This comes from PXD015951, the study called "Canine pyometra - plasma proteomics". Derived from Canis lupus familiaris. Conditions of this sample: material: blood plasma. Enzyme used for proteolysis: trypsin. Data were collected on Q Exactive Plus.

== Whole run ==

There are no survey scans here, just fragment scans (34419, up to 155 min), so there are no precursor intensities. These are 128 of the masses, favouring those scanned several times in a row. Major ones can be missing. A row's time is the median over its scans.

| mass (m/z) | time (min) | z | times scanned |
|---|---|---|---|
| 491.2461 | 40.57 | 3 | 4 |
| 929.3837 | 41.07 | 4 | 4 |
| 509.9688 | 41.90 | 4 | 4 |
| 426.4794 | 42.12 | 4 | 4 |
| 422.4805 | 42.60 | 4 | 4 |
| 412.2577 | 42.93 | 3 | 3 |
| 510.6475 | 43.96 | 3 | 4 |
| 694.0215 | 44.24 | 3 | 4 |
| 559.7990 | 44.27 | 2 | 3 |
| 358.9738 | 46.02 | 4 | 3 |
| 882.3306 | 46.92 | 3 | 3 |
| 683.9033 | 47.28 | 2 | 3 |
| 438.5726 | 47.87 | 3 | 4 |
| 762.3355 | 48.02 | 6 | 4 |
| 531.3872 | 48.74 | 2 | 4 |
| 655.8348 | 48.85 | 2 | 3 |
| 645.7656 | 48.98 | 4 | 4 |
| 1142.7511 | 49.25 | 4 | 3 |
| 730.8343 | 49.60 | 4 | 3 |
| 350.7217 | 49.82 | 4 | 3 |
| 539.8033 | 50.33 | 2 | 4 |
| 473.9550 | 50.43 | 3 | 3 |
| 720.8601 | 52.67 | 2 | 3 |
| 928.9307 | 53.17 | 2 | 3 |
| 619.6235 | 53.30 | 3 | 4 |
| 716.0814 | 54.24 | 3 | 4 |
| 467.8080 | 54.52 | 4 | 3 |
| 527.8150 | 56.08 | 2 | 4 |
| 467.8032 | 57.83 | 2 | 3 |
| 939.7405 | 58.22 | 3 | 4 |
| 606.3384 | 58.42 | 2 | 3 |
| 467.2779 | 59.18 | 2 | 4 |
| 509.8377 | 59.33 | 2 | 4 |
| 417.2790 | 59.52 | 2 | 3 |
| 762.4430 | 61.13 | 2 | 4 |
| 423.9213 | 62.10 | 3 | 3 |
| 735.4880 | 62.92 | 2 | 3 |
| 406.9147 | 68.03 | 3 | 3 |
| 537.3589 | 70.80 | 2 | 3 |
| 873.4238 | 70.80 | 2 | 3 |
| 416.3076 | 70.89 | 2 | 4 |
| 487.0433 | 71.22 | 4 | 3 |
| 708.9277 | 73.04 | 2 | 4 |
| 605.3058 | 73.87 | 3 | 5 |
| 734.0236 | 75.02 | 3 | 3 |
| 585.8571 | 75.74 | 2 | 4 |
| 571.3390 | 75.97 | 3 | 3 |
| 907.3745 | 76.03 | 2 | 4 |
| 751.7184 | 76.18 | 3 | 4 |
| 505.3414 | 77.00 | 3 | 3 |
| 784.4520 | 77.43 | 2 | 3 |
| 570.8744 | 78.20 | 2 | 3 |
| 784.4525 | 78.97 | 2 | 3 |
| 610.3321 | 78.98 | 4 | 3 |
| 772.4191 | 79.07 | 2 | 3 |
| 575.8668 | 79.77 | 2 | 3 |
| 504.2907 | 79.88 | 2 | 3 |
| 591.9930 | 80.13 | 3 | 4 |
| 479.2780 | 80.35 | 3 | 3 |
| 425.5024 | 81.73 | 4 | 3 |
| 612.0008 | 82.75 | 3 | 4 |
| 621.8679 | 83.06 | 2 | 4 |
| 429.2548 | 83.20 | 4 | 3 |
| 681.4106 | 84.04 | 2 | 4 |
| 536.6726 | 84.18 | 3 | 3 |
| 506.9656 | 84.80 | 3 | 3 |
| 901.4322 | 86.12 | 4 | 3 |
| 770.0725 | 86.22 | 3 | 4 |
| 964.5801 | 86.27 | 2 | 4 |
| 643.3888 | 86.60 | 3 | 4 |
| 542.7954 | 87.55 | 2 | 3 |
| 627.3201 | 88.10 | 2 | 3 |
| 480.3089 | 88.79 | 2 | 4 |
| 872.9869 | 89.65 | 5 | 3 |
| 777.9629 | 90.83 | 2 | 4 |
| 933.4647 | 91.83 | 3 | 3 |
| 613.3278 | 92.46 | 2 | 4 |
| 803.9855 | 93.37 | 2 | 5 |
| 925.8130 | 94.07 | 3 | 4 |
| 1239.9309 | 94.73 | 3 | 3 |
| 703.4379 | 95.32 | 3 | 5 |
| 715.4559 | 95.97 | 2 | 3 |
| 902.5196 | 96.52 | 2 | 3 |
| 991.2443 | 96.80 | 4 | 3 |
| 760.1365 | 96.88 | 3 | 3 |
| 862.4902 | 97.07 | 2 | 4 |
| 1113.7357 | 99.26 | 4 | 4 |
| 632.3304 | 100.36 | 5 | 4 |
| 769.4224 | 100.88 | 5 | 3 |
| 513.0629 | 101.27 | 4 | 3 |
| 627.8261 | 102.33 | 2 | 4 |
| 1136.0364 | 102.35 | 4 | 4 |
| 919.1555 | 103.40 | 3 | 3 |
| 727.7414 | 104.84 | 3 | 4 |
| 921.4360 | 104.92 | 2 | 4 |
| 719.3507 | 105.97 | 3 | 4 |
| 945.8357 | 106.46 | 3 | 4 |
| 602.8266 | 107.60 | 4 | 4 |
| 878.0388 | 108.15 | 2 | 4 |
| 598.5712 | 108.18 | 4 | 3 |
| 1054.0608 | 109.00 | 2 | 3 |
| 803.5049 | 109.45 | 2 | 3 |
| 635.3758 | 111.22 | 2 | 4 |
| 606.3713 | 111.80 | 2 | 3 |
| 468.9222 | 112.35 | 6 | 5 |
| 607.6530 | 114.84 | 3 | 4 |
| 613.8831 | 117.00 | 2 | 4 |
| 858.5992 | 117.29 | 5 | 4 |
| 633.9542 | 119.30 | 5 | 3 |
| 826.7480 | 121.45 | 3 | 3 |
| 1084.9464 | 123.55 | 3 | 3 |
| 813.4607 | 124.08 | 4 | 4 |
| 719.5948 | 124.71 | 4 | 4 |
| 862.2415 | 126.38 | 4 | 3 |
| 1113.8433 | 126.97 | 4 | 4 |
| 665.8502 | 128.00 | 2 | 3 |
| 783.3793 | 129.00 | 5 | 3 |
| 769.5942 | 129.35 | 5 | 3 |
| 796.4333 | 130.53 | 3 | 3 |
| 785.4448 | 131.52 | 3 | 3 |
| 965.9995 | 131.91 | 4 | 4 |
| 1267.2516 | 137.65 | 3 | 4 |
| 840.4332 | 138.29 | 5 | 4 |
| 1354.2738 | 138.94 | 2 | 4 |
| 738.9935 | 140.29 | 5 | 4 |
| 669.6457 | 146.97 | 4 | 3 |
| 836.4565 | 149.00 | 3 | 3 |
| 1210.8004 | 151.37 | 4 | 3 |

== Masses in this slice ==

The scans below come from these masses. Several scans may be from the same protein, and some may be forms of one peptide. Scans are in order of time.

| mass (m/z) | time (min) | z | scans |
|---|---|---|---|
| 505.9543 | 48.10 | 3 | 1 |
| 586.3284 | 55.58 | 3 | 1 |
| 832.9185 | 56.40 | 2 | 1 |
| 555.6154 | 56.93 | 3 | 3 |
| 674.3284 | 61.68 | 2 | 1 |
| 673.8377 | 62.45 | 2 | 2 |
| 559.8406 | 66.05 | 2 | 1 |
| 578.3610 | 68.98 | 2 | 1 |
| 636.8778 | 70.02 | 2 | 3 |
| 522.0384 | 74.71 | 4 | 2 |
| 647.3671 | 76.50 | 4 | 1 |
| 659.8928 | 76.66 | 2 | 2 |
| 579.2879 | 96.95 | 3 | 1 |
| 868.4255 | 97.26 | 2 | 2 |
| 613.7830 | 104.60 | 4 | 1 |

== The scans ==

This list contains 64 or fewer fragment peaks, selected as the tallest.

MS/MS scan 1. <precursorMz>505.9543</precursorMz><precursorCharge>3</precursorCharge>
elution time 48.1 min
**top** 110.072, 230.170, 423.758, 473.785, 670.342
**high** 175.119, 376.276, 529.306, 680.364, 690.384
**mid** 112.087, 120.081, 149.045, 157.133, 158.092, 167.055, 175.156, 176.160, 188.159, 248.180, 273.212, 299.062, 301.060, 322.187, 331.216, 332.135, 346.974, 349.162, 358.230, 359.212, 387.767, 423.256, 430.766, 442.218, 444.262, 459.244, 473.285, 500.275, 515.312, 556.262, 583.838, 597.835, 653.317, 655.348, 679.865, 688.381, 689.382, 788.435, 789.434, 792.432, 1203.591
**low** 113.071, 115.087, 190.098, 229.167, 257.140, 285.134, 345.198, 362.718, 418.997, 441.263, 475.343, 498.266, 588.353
ID: [TMT6plex]-SGK[TMT6plex]DPNHFR
Probability: 95%
Lower-ranked matches: none
Source protein: Serum amyloid A protein (SAA1, P19708)
Fragment matches: 110.072: immonium H, 423.758: b4 2+, 670.342: y5, 230.170: whole tag, 175.119: y1, 529.306: b6 2+, 120.081: immonium F, 349.162: internal-PNH, 653.317: y5-NH3, 112.087: immonium R-NH3, 597.835: b7 2+, 500.275: prec-NH3 3+, 158.092: y1-NH3, 322.187: y2, 442.218: y3-NH3, 459.244: y3, 556.262: y4-NH3, 285.134: internal-HF, 257.140: internal-HF-CO

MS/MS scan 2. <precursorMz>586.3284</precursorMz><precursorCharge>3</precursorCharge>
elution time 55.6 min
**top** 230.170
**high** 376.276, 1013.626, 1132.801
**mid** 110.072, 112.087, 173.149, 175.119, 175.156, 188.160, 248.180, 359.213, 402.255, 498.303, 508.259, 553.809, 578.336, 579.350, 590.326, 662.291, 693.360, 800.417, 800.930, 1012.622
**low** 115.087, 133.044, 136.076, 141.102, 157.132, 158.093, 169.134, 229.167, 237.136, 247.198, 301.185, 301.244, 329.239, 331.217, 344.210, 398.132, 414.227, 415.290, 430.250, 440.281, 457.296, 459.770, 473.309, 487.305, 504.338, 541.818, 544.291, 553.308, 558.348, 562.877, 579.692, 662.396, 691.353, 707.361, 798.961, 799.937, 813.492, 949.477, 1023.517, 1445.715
ID: [TMT6plex]-EANYK[TMT6plex]N[Deamidated]SDK[TMT6plex]
Probability: 99%
Lower-ranked matches: none
Source protein: Serum amyloid A protein (SAA1, P19708)
Fragment matches: 230.170: whole tag, 376.276: y1, 578.336: y3, 590.326: b6 2+, 359.213: b1, 402.255: a2, 693.360: y4, 331.217: a1, 707.361: b4, 544.291: b3, 691.353: b8 2+, 430.250: b2, 136.076: immonium Y

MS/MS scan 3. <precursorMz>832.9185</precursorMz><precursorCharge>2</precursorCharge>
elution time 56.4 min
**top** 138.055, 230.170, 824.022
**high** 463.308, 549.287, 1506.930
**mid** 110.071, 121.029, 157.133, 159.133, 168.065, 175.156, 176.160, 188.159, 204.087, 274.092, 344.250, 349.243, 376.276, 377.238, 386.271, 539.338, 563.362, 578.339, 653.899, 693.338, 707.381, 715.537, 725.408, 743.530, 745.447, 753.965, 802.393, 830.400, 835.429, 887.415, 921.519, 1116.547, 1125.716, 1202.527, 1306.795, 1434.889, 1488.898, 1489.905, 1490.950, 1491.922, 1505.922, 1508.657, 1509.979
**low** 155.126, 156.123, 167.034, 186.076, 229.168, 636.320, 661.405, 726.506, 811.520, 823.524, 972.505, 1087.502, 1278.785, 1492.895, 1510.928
ID: [TMT6plex]-FGDSGHGAEDSK[TMT6plex]
Probability: 99%
Lower-ranked matches: none
Source protein: Serum amyloid A protein (SAA1, P19708)
Fragment matches: 230.170: whole tag, 463.308: y2, 549.287: b3, 376.276: y1, 1202.527: b10, 835.429: y6, 1116.547: y9, 830.400: b6, 377.238: b1, 349.243: a1, 887.415: b7, 578.339: y3, 110.071: immonium H, 693.338: b5, 707.381: y4, 1087.502: b9, 636.320: b4
Likely interfering peptide: [TMT6plex]-RK[TMT6plex]PVGEYK[TMT6plex], 2+, precursor 832.53. Ions: 539.338: y2, 725.408: y4, 743.530: b2, 921.519: y6, 1125.716: b6, 1278.785: y7

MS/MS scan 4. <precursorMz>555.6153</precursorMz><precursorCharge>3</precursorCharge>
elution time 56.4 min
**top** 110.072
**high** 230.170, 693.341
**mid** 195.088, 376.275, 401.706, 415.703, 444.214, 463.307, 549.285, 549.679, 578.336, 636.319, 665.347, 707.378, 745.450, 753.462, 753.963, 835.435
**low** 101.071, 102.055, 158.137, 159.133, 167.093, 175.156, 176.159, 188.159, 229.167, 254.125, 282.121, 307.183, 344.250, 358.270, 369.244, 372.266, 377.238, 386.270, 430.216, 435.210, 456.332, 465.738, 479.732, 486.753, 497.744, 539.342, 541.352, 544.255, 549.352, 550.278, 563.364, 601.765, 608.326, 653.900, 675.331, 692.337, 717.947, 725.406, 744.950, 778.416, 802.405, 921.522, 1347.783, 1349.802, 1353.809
Same neutral mass as scan 3, in a different charge state and at about the same time. The peaks in common include scan 3's b3, b4, b5, y1, y2, y3, y4 and y6.
ID: [TMT6plex]-FGDSGHGAEDSK[TMT6plex]
Probability: 99%
Lower-ranked matches: none
Source protein: Serum amyloid A protein (SAA1, P19708)
Fragment matches: 110.072: immonium H, 693.341: b5, 230.170: whole tag, 549.285: b3, 463.307: y2, 444.214: b7 2+, 835.435: y6, 415.703: b6 2+, 636.319: b4, 578.336: y3, 707.378: y4, 376.275: y1, 665.347: a5, 195.088: internal-GH, 778.416: y5, 167.093: internal-GH-CO, 479.732: b8 2+, 377.238: b1, 486.753: y7 2+, 608.326: a4, 675.331: b5-H2O, 601.765: b10 2+, 435.210: b7-H2O 2+, 544.255: b9 2+, 102.055: immonium E, 282.121: internal-SGH

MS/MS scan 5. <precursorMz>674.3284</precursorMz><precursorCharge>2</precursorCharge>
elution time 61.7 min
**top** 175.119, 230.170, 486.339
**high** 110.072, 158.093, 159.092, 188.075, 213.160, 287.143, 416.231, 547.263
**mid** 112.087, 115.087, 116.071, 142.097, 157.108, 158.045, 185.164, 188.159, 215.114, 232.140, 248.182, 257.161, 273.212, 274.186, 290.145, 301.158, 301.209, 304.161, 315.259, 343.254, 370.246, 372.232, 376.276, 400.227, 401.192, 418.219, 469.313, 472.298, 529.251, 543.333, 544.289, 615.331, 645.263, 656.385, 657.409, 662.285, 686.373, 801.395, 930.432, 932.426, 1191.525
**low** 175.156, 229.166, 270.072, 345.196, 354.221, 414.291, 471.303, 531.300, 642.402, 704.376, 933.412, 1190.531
ID: [TMT6plex]-ADQAAN[Deamidated]EWGR
Probability: 99%
Lower-ranked matches: none
Source protein: Serum amyloid A protein (SAA1, P19708)
Fragment matches: 175.119: y1, 230.170: whole tag, 547.263: y4, 416.231: b2, 159.092: immonium W, 158.093: y1-NH3, 418.219: y3, 801.395: b6, 112.087: immonium R-NH3, 615.331: b4, 544.289: b3, 930.432: b7, 932.426: y8, 301.209: b1, 662.285: y5, 686.373: b5, 273.212: a1, 401.192: y3-NH3, 645.263: y5-NH3, 529.251: y4-H2O, 232.140: y2, 215.114: y2-NH3, 157.108: y1-H2O

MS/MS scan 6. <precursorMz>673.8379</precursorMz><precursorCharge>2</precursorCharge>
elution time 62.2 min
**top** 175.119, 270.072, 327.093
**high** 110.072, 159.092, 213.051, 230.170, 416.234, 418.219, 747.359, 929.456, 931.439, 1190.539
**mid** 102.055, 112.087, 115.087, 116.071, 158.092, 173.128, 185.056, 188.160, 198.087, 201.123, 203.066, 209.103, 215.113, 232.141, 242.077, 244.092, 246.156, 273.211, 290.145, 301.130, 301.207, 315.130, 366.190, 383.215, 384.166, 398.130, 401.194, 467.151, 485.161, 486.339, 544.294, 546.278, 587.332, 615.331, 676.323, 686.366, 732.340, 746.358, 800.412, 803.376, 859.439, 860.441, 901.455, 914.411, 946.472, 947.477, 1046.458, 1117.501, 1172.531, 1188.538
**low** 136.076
Against scan 5, this peptide measures about 0.98 Da lighter. Recurring here: scan 5's b1, b2, b3, b4, b5, y1, y2 and y3. Moved by the same mass: scan 5's b6 to 800.412, b7 to 929.456, y8 to 931.439.
ID: [TMT6plex]-ADQAANEWGR
Probability: 99%
Lower-ranked matches: none
Source protein: Serum amyloid A protein (SAA1, P19708)
Fragment matches: 175.119: y1, 230.170: whole tag, 416.234: b2, 159.092: immonium W, 418.219: y3, 931.439: y8, 929.456: b7, 615.331: b4, 158.092: y1-NH3, 686.366: b5, 544.294: b3, 301.207: b1, 112.087: immonium R-NH3, 800.412: b6, 1046.458: y9, 273.211: a1, 232.141: y2, 401.194: y3-NH3, 102.055: immonium E, 914.411: y8-NH3, 901.455: a7, 215.113: y2-NH3, 315.130: internal-DQA, 732.340: y6, 803.376: y7, 587.332: a4

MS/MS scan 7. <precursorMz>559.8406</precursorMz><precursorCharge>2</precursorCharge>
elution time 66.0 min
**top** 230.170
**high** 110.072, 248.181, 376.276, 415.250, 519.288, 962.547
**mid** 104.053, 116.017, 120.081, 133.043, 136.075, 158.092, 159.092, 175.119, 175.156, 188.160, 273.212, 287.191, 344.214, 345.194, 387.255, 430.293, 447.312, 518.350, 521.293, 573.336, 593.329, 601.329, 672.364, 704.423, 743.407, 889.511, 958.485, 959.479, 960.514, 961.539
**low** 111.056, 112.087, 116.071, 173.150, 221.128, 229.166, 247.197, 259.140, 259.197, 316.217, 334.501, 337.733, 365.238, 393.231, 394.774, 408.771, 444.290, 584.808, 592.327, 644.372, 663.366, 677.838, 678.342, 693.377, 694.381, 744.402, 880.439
ID: [TMT6plex]-GGAWAAK[TMT6plex]
Probability: 99%
Lower-ranked matches: none
Source protein: Serum amyloid A protein (SAA1, P19708)
Fragment matches: 230.170: whole tag, 376.276: y1, 415.250: b3, 601.329: b4, 387.255: a3, 672.364: b5, 447.312: y2, 573.336: a4, 518.350: y3, 344.214: b2, 743.407: b6, 704.423: y4, 287.191: b1, 159.092: immonium W, 644.372: a5, 316.217: a2, 259.197: a1

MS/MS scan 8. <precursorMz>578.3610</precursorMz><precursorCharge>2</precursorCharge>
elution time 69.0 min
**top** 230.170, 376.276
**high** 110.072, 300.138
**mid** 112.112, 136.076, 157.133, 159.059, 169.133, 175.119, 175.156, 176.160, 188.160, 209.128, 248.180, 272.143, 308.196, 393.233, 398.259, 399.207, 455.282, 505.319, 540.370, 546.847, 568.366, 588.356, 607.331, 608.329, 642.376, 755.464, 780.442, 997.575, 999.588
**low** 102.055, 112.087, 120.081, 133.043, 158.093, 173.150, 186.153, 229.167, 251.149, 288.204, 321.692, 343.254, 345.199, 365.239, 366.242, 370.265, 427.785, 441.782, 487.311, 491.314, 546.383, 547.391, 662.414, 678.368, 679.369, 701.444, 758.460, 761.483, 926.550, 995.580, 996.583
ID: [TMT6plex]-PAGLPDK[TMT6plex]
Probability: 90%
Lower-ranked matches: none
Source protein: Serum amyloid A protein (SAA1, P19708)
Fragment matches: 230.170: whole tag, 376.276: y1, 588.356: y3, 455.282: b3, 568.366: b4, 540.370: a4, 780.442: b6, 398.259: b2, 370.265: a2, 758.460: y5, 701.444: y4

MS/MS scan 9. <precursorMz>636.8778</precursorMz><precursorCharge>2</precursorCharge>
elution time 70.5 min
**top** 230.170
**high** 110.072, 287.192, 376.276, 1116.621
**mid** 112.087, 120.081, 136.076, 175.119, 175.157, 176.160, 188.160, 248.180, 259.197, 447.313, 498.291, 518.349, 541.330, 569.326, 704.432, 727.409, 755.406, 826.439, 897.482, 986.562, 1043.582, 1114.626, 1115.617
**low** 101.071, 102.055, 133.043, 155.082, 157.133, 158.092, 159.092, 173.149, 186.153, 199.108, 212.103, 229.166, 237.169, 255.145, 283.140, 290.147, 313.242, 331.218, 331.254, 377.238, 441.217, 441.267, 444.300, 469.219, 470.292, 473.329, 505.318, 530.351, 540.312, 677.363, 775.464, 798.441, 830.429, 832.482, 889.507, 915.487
Against scan 7, this peptide measures about 154.07 Da heavier. The peaks in common include scan 7's b1, y1, y2, y3 and y4. Shifted by that mass: that scan's b2 to 498.291 (b4 here), b3 to 569.326 (b5 here), b4 to 755.406 (b6 here), b5 to 826.439 (b7 here), b6 to 897.482 (b8 here).
ID: [TMT6plex]-GPGGAWAAK[TMT6plex]
Probability: 99%
Lower-ranked matches: none
Source protein: Serum amyloid A protein (SAA1, P19708)
Fragment matches: 230.170: whole tag, 376.276: y1, 287.192: b1, 447.313: y2, 518.349: y3, 569.326: b5, 826.439: b7, 755.406: b6, 541.330: a5, 986.562: y8, 259.197: a1, 498.291: b4, 727.409: a6, 704.432: y4, 897.482: b8, 283.140: internal-PGGA, 159.092: immonium W, 212.103: internal-PGG, 775.464: y5, 798.441: a7, 441.267: b3, 832.482: y6, 889.507: y7, 470.292: a4, 469.219: internal-PGGAW

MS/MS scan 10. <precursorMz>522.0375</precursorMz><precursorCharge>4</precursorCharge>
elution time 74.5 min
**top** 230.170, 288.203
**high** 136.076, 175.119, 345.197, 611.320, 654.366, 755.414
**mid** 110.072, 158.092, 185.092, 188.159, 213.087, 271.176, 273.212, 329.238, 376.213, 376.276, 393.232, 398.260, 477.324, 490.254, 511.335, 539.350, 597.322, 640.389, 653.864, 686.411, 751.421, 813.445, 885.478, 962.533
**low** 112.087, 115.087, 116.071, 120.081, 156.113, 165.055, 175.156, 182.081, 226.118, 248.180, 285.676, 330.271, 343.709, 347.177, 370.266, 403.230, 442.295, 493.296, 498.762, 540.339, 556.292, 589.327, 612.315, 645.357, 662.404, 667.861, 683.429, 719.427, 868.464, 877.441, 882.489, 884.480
ID: [TMT6plex]-DPNHFRPAGLPDK[TMT6plex]Y
Probability: 99%
Lower-ranked matches: none
Source protein: Serum amyloid A protein (SAA1, P19708)
Fragment matches: 230.170: whole tag, 345.197: b1, 654.366: y3, 611.320: b9 2+, 136.076: immonium Y, 110.072: immonium H, 751.421: y4, 490.254: b6-NH3 2+, 376.213: y4 2+, 813.445: y12-H2O 2+, 556.292: b3, 667.861: b10 2+, 120.081: immonium F, 112.087: immonium R-NH3, 683.429: internal-LPDK[TMT6plex], 498.762: b6 2+, 226.118: internal-PAG, 182.081: y1, 347.177: b4 2+

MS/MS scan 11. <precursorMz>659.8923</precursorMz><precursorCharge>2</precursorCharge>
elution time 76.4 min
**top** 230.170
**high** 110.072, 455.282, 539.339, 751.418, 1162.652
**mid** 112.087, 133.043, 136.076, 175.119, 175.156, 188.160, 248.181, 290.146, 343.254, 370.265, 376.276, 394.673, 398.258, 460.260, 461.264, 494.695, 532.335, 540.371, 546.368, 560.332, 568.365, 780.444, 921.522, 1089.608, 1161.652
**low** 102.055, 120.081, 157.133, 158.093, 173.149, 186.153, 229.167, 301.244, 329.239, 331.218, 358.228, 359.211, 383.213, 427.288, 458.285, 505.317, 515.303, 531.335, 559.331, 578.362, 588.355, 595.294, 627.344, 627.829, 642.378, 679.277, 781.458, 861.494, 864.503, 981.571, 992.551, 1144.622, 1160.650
Compared with scan 8, this peptide measures about 163.06 Da heavier. Recurring here: scan 8's b2, b3, b4 and b6. Shifted by that mass: that scan's y1 to 539.339 (y2 here), y3 to 751.418 (y4 here), y4 to 864.503 (y5 here), y5 to 921.522 (y6 here).
ID: [TMT6plex]-PAGLPDK[TMT6plex]Y
Probability: 95%
Lower-ranked matches: none
Source protein: Serum amyloid A protein (SAA1, P19708)
Fragment matches: 230.170: whole tag, 539.339: y2, 751.418: y4, 455.282: b3, 568.365: b4, 540.371: a4, 780.444: b6, 461.264: y6 2+, 398.258: b2, 136.076: immonium Y, 370.265: a2, 921.522: y6, 864.503: y5, 427.288: a3

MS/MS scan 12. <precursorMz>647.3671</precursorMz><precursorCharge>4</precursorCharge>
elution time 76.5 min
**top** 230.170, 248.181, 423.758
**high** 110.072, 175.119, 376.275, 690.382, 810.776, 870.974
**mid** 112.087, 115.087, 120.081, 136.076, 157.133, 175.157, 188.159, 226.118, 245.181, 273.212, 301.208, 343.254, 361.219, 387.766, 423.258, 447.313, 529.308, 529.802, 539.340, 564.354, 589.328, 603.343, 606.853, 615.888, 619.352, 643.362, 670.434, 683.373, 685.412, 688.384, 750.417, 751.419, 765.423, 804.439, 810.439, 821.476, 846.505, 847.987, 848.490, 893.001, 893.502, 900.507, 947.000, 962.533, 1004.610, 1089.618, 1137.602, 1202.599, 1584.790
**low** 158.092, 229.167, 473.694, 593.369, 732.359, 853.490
ID: [TMT6plex]-SGK[TMT6plex]DPNHFRPAGLPDK[TMT6plex]Y
Probability: 90%
Lower-ranked matches: none
Source protein: Serum amyloid A protein (SAA1, P19708)
Fragment matches: 230.170: whole tag, 423.758: b4 2+, 870.974: y13 2+, 110.072: immonium H, 539.340: y2, 751.419: y4, 136.076: immonium Y, 226.118: internal-PAG, 120.081: immonium F, 846.505: b4, 529.308: b6 2+, 1089.618: y8, 112.087: immonium R-NH3, 765.423: y11 2+, 683.373: b15 3+, 688.384: y10-NH3 2+, 589.328: b7-NH3 2+

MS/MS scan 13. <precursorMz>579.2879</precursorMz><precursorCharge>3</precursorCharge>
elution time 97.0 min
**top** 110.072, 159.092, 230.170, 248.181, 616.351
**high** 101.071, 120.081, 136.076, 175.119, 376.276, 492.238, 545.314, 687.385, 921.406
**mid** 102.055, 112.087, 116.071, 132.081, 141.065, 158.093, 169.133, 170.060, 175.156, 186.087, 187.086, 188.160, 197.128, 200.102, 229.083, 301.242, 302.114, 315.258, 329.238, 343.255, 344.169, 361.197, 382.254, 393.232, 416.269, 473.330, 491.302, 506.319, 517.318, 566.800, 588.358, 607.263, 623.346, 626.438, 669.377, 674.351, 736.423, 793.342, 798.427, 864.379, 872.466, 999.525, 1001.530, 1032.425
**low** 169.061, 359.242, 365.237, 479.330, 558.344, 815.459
ID: [TMT6plex]-VSEAAQGAWDMWR
Probability: 99%
Lower-ranked matches: none
Source protein: Serum amyloid A protein (SAA1, P19708)
Fragment matches: 230.170: whole tag, 616.351: b4, 159.092: immonium W, 175.119: y1, 545.314: b3, 101.071: immonium Q, 492.238: y3, 687.385: b5, 921.406: y7, 158.093: y1-NH3, 793.342: y5, 329.238: b1, 607.263: y4, 102.055: immonium E, 798.427: b6-NH3, 517.318: a3, 344.169: y2-NH3, 112.087: immonium R-NH3, 302.114: internal-WD, 301.242: a1, 588.358: a4, 416.269: b2, 669.377: b5-H2O, 1032.425: y8-NH3, 361.197: y2, 200.102: internal-AQ, 872.466: b7, 864.379: y6, 186.087: internal-QG

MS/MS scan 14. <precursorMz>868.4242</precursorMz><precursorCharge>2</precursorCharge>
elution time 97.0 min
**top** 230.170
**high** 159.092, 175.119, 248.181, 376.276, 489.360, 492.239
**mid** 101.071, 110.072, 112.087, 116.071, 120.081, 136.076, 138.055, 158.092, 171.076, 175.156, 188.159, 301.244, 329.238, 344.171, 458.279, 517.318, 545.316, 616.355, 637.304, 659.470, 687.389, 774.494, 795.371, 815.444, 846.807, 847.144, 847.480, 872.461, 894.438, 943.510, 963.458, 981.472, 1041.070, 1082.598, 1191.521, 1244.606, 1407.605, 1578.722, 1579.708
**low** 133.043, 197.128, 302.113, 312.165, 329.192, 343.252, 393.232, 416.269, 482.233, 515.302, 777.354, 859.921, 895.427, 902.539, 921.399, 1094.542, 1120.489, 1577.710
Same neutral mass as scan 13, at another charge and at about the same time. Shared peaks include that scan's b2, b3, b4, b5, b7, y1, y3 and y7.
ID: [TMT6plex]-VSEAAQGAWDMWR
Probability: 99%
Lower-ranked matches: none
Source protein: Serum amyloid A protein (SAA1, P19708)
Fragment matches: 230.170: whole tag, 492.239: y3, 175.119: y1, 159.092: immonium W, 301.244: a1, 329.238: b1, 616.355: b4, 1407.605: y12, 687.389: b5, 545.316: b3, 1244.606: b10, 158.092: y1-NH3, 344.171: y2-NH3, 101.071: immonium Q, 815.444: b6, 517.318: a3, 872.461: b7, 1191.521: y10, 943.510: b8, 112.087: immonium R-NH3, 416.269: b2, 859.921: prec-NH3 2+, 921.399: y7, 1120.489: y9

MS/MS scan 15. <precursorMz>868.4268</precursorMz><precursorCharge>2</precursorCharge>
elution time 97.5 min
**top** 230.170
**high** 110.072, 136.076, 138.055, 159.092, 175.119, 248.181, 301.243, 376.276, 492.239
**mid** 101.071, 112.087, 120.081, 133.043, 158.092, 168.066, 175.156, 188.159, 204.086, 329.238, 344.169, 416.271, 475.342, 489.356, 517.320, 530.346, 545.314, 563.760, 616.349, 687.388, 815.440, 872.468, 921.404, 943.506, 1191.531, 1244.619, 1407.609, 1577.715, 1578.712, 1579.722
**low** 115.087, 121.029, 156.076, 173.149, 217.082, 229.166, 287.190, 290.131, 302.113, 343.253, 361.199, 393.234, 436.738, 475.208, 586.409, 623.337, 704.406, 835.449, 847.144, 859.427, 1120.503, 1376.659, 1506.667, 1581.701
Same neutral mass as scan 13, at another charge. Shared peaks include scan 13's b3, b4, b5, b7, y1, y2, y3 and y7.
ID: [TMT6plex]-VSEAAQGAWDMWR
Probability: 99%
Lower-ranked matches: none
Source protein: Serum amyloid A protein (SAA1, P19708)
Fragment matches: 230.170: whole tag, 492.239: y3, 175.119: y1, 159.092: immonium W, 301.243: a1, 329.238: b1, 545.314: b3, 1407.609: y12, 616.349: b4, 1244.619: b10, 687.388: b5, 158.092: y1-NH3, 101.071: immonium Q, 872.468: b7, 416.271: b2, 943.506: b8, 517.320: a3, 344.169: y2-NH3, 1191.531: y10, 815.440: b6, 112.087: immonium R-NH3, 921.404: y7, 859.427: prec-H2O 2+, 1120.503: y9, 475.208: y3-NH3, 361.199: y2

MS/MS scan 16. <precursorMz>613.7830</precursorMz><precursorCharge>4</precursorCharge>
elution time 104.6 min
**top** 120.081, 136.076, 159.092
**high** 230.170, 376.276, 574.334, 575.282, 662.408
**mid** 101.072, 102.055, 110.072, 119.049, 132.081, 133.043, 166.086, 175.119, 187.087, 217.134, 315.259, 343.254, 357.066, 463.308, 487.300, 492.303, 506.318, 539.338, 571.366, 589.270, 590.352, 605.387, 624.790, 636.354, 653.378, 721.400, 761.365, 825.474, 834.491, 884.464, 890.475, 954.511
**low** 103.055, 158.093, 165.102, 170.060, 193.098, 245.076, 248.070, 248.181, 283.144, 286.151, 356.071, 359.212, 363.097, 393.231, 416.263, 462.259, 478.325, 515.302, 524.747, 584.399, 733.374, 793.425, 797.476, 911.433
ID: unknown

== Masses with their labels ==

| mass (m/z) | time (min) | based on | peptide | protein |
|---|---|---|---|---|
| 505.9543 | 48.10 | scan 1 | [TMT6plex]-SGK[TMT6plex]DPNHFR | SAA1 |
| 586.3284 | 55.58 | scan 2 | [TMT6plex]-EANYK[TMT6plex]N[Deamidated]SDK[TMT6plex] | SAA1 |
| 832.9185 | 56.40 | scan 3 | [TMT6plex]-FGDSGHGAEDSK[TMT6plex] | SAA1 |
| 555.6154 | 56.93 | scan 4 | [TMT6plex]-FGDSGHGAEDSK[TMT6plex] | SAA1 |
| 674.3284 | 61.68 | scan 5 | [TMT6plex]-ADQAAN[Deamidated]EWGR | SAA1 |
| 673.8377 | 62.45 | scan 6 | [TMT6plex]-ADQAANEWGR | SAA1 |
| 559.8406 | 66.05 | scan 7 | [TMT6plex]-GGAWAAK[TMT6plex] | SAA1 |
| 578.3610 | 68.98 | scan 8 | [TMT6plex]-PAGLPDK[TMT6plex] | SAA1 |
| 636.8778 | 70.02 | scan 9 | [TMT6plex]-GPGGAWAAK[TMT6plex] | SAA1 |
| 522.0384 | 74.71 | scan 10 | [TMT6plex]-DPNHFRPAGLPDK[TMT6plex]Y | SAA1 |
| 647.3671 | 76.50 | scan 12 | [TMT6plex]-SGK[TMT6plex]DPNHFRPAGLPDK[TMT6plex]Y | SAA1 |
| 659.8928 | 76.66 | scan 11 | [TMT6plex]-PAGLPDK[TMT6plex]Y | SAA1 |
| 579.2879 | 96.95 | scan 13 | [TMT6plex]-VSEAAQGAWDMWR | SAA1 |
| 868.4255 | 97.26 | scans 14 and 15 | [TMT6plex]-VSEAAQGAWDMWR | SAA1 |
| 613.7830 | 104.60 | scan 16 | unassigned | - |

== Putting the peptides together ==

- Scans 1, 2, 3, 4, 5, 6, 7, 8, 9, 10, 11, 12, 13, 14 and 15: 11 peptides of Serum amyloid A protein (SAA1, P19708). These scans cover residues 24-36, 43-51, 65-73 and 91-129 of its 129 residues.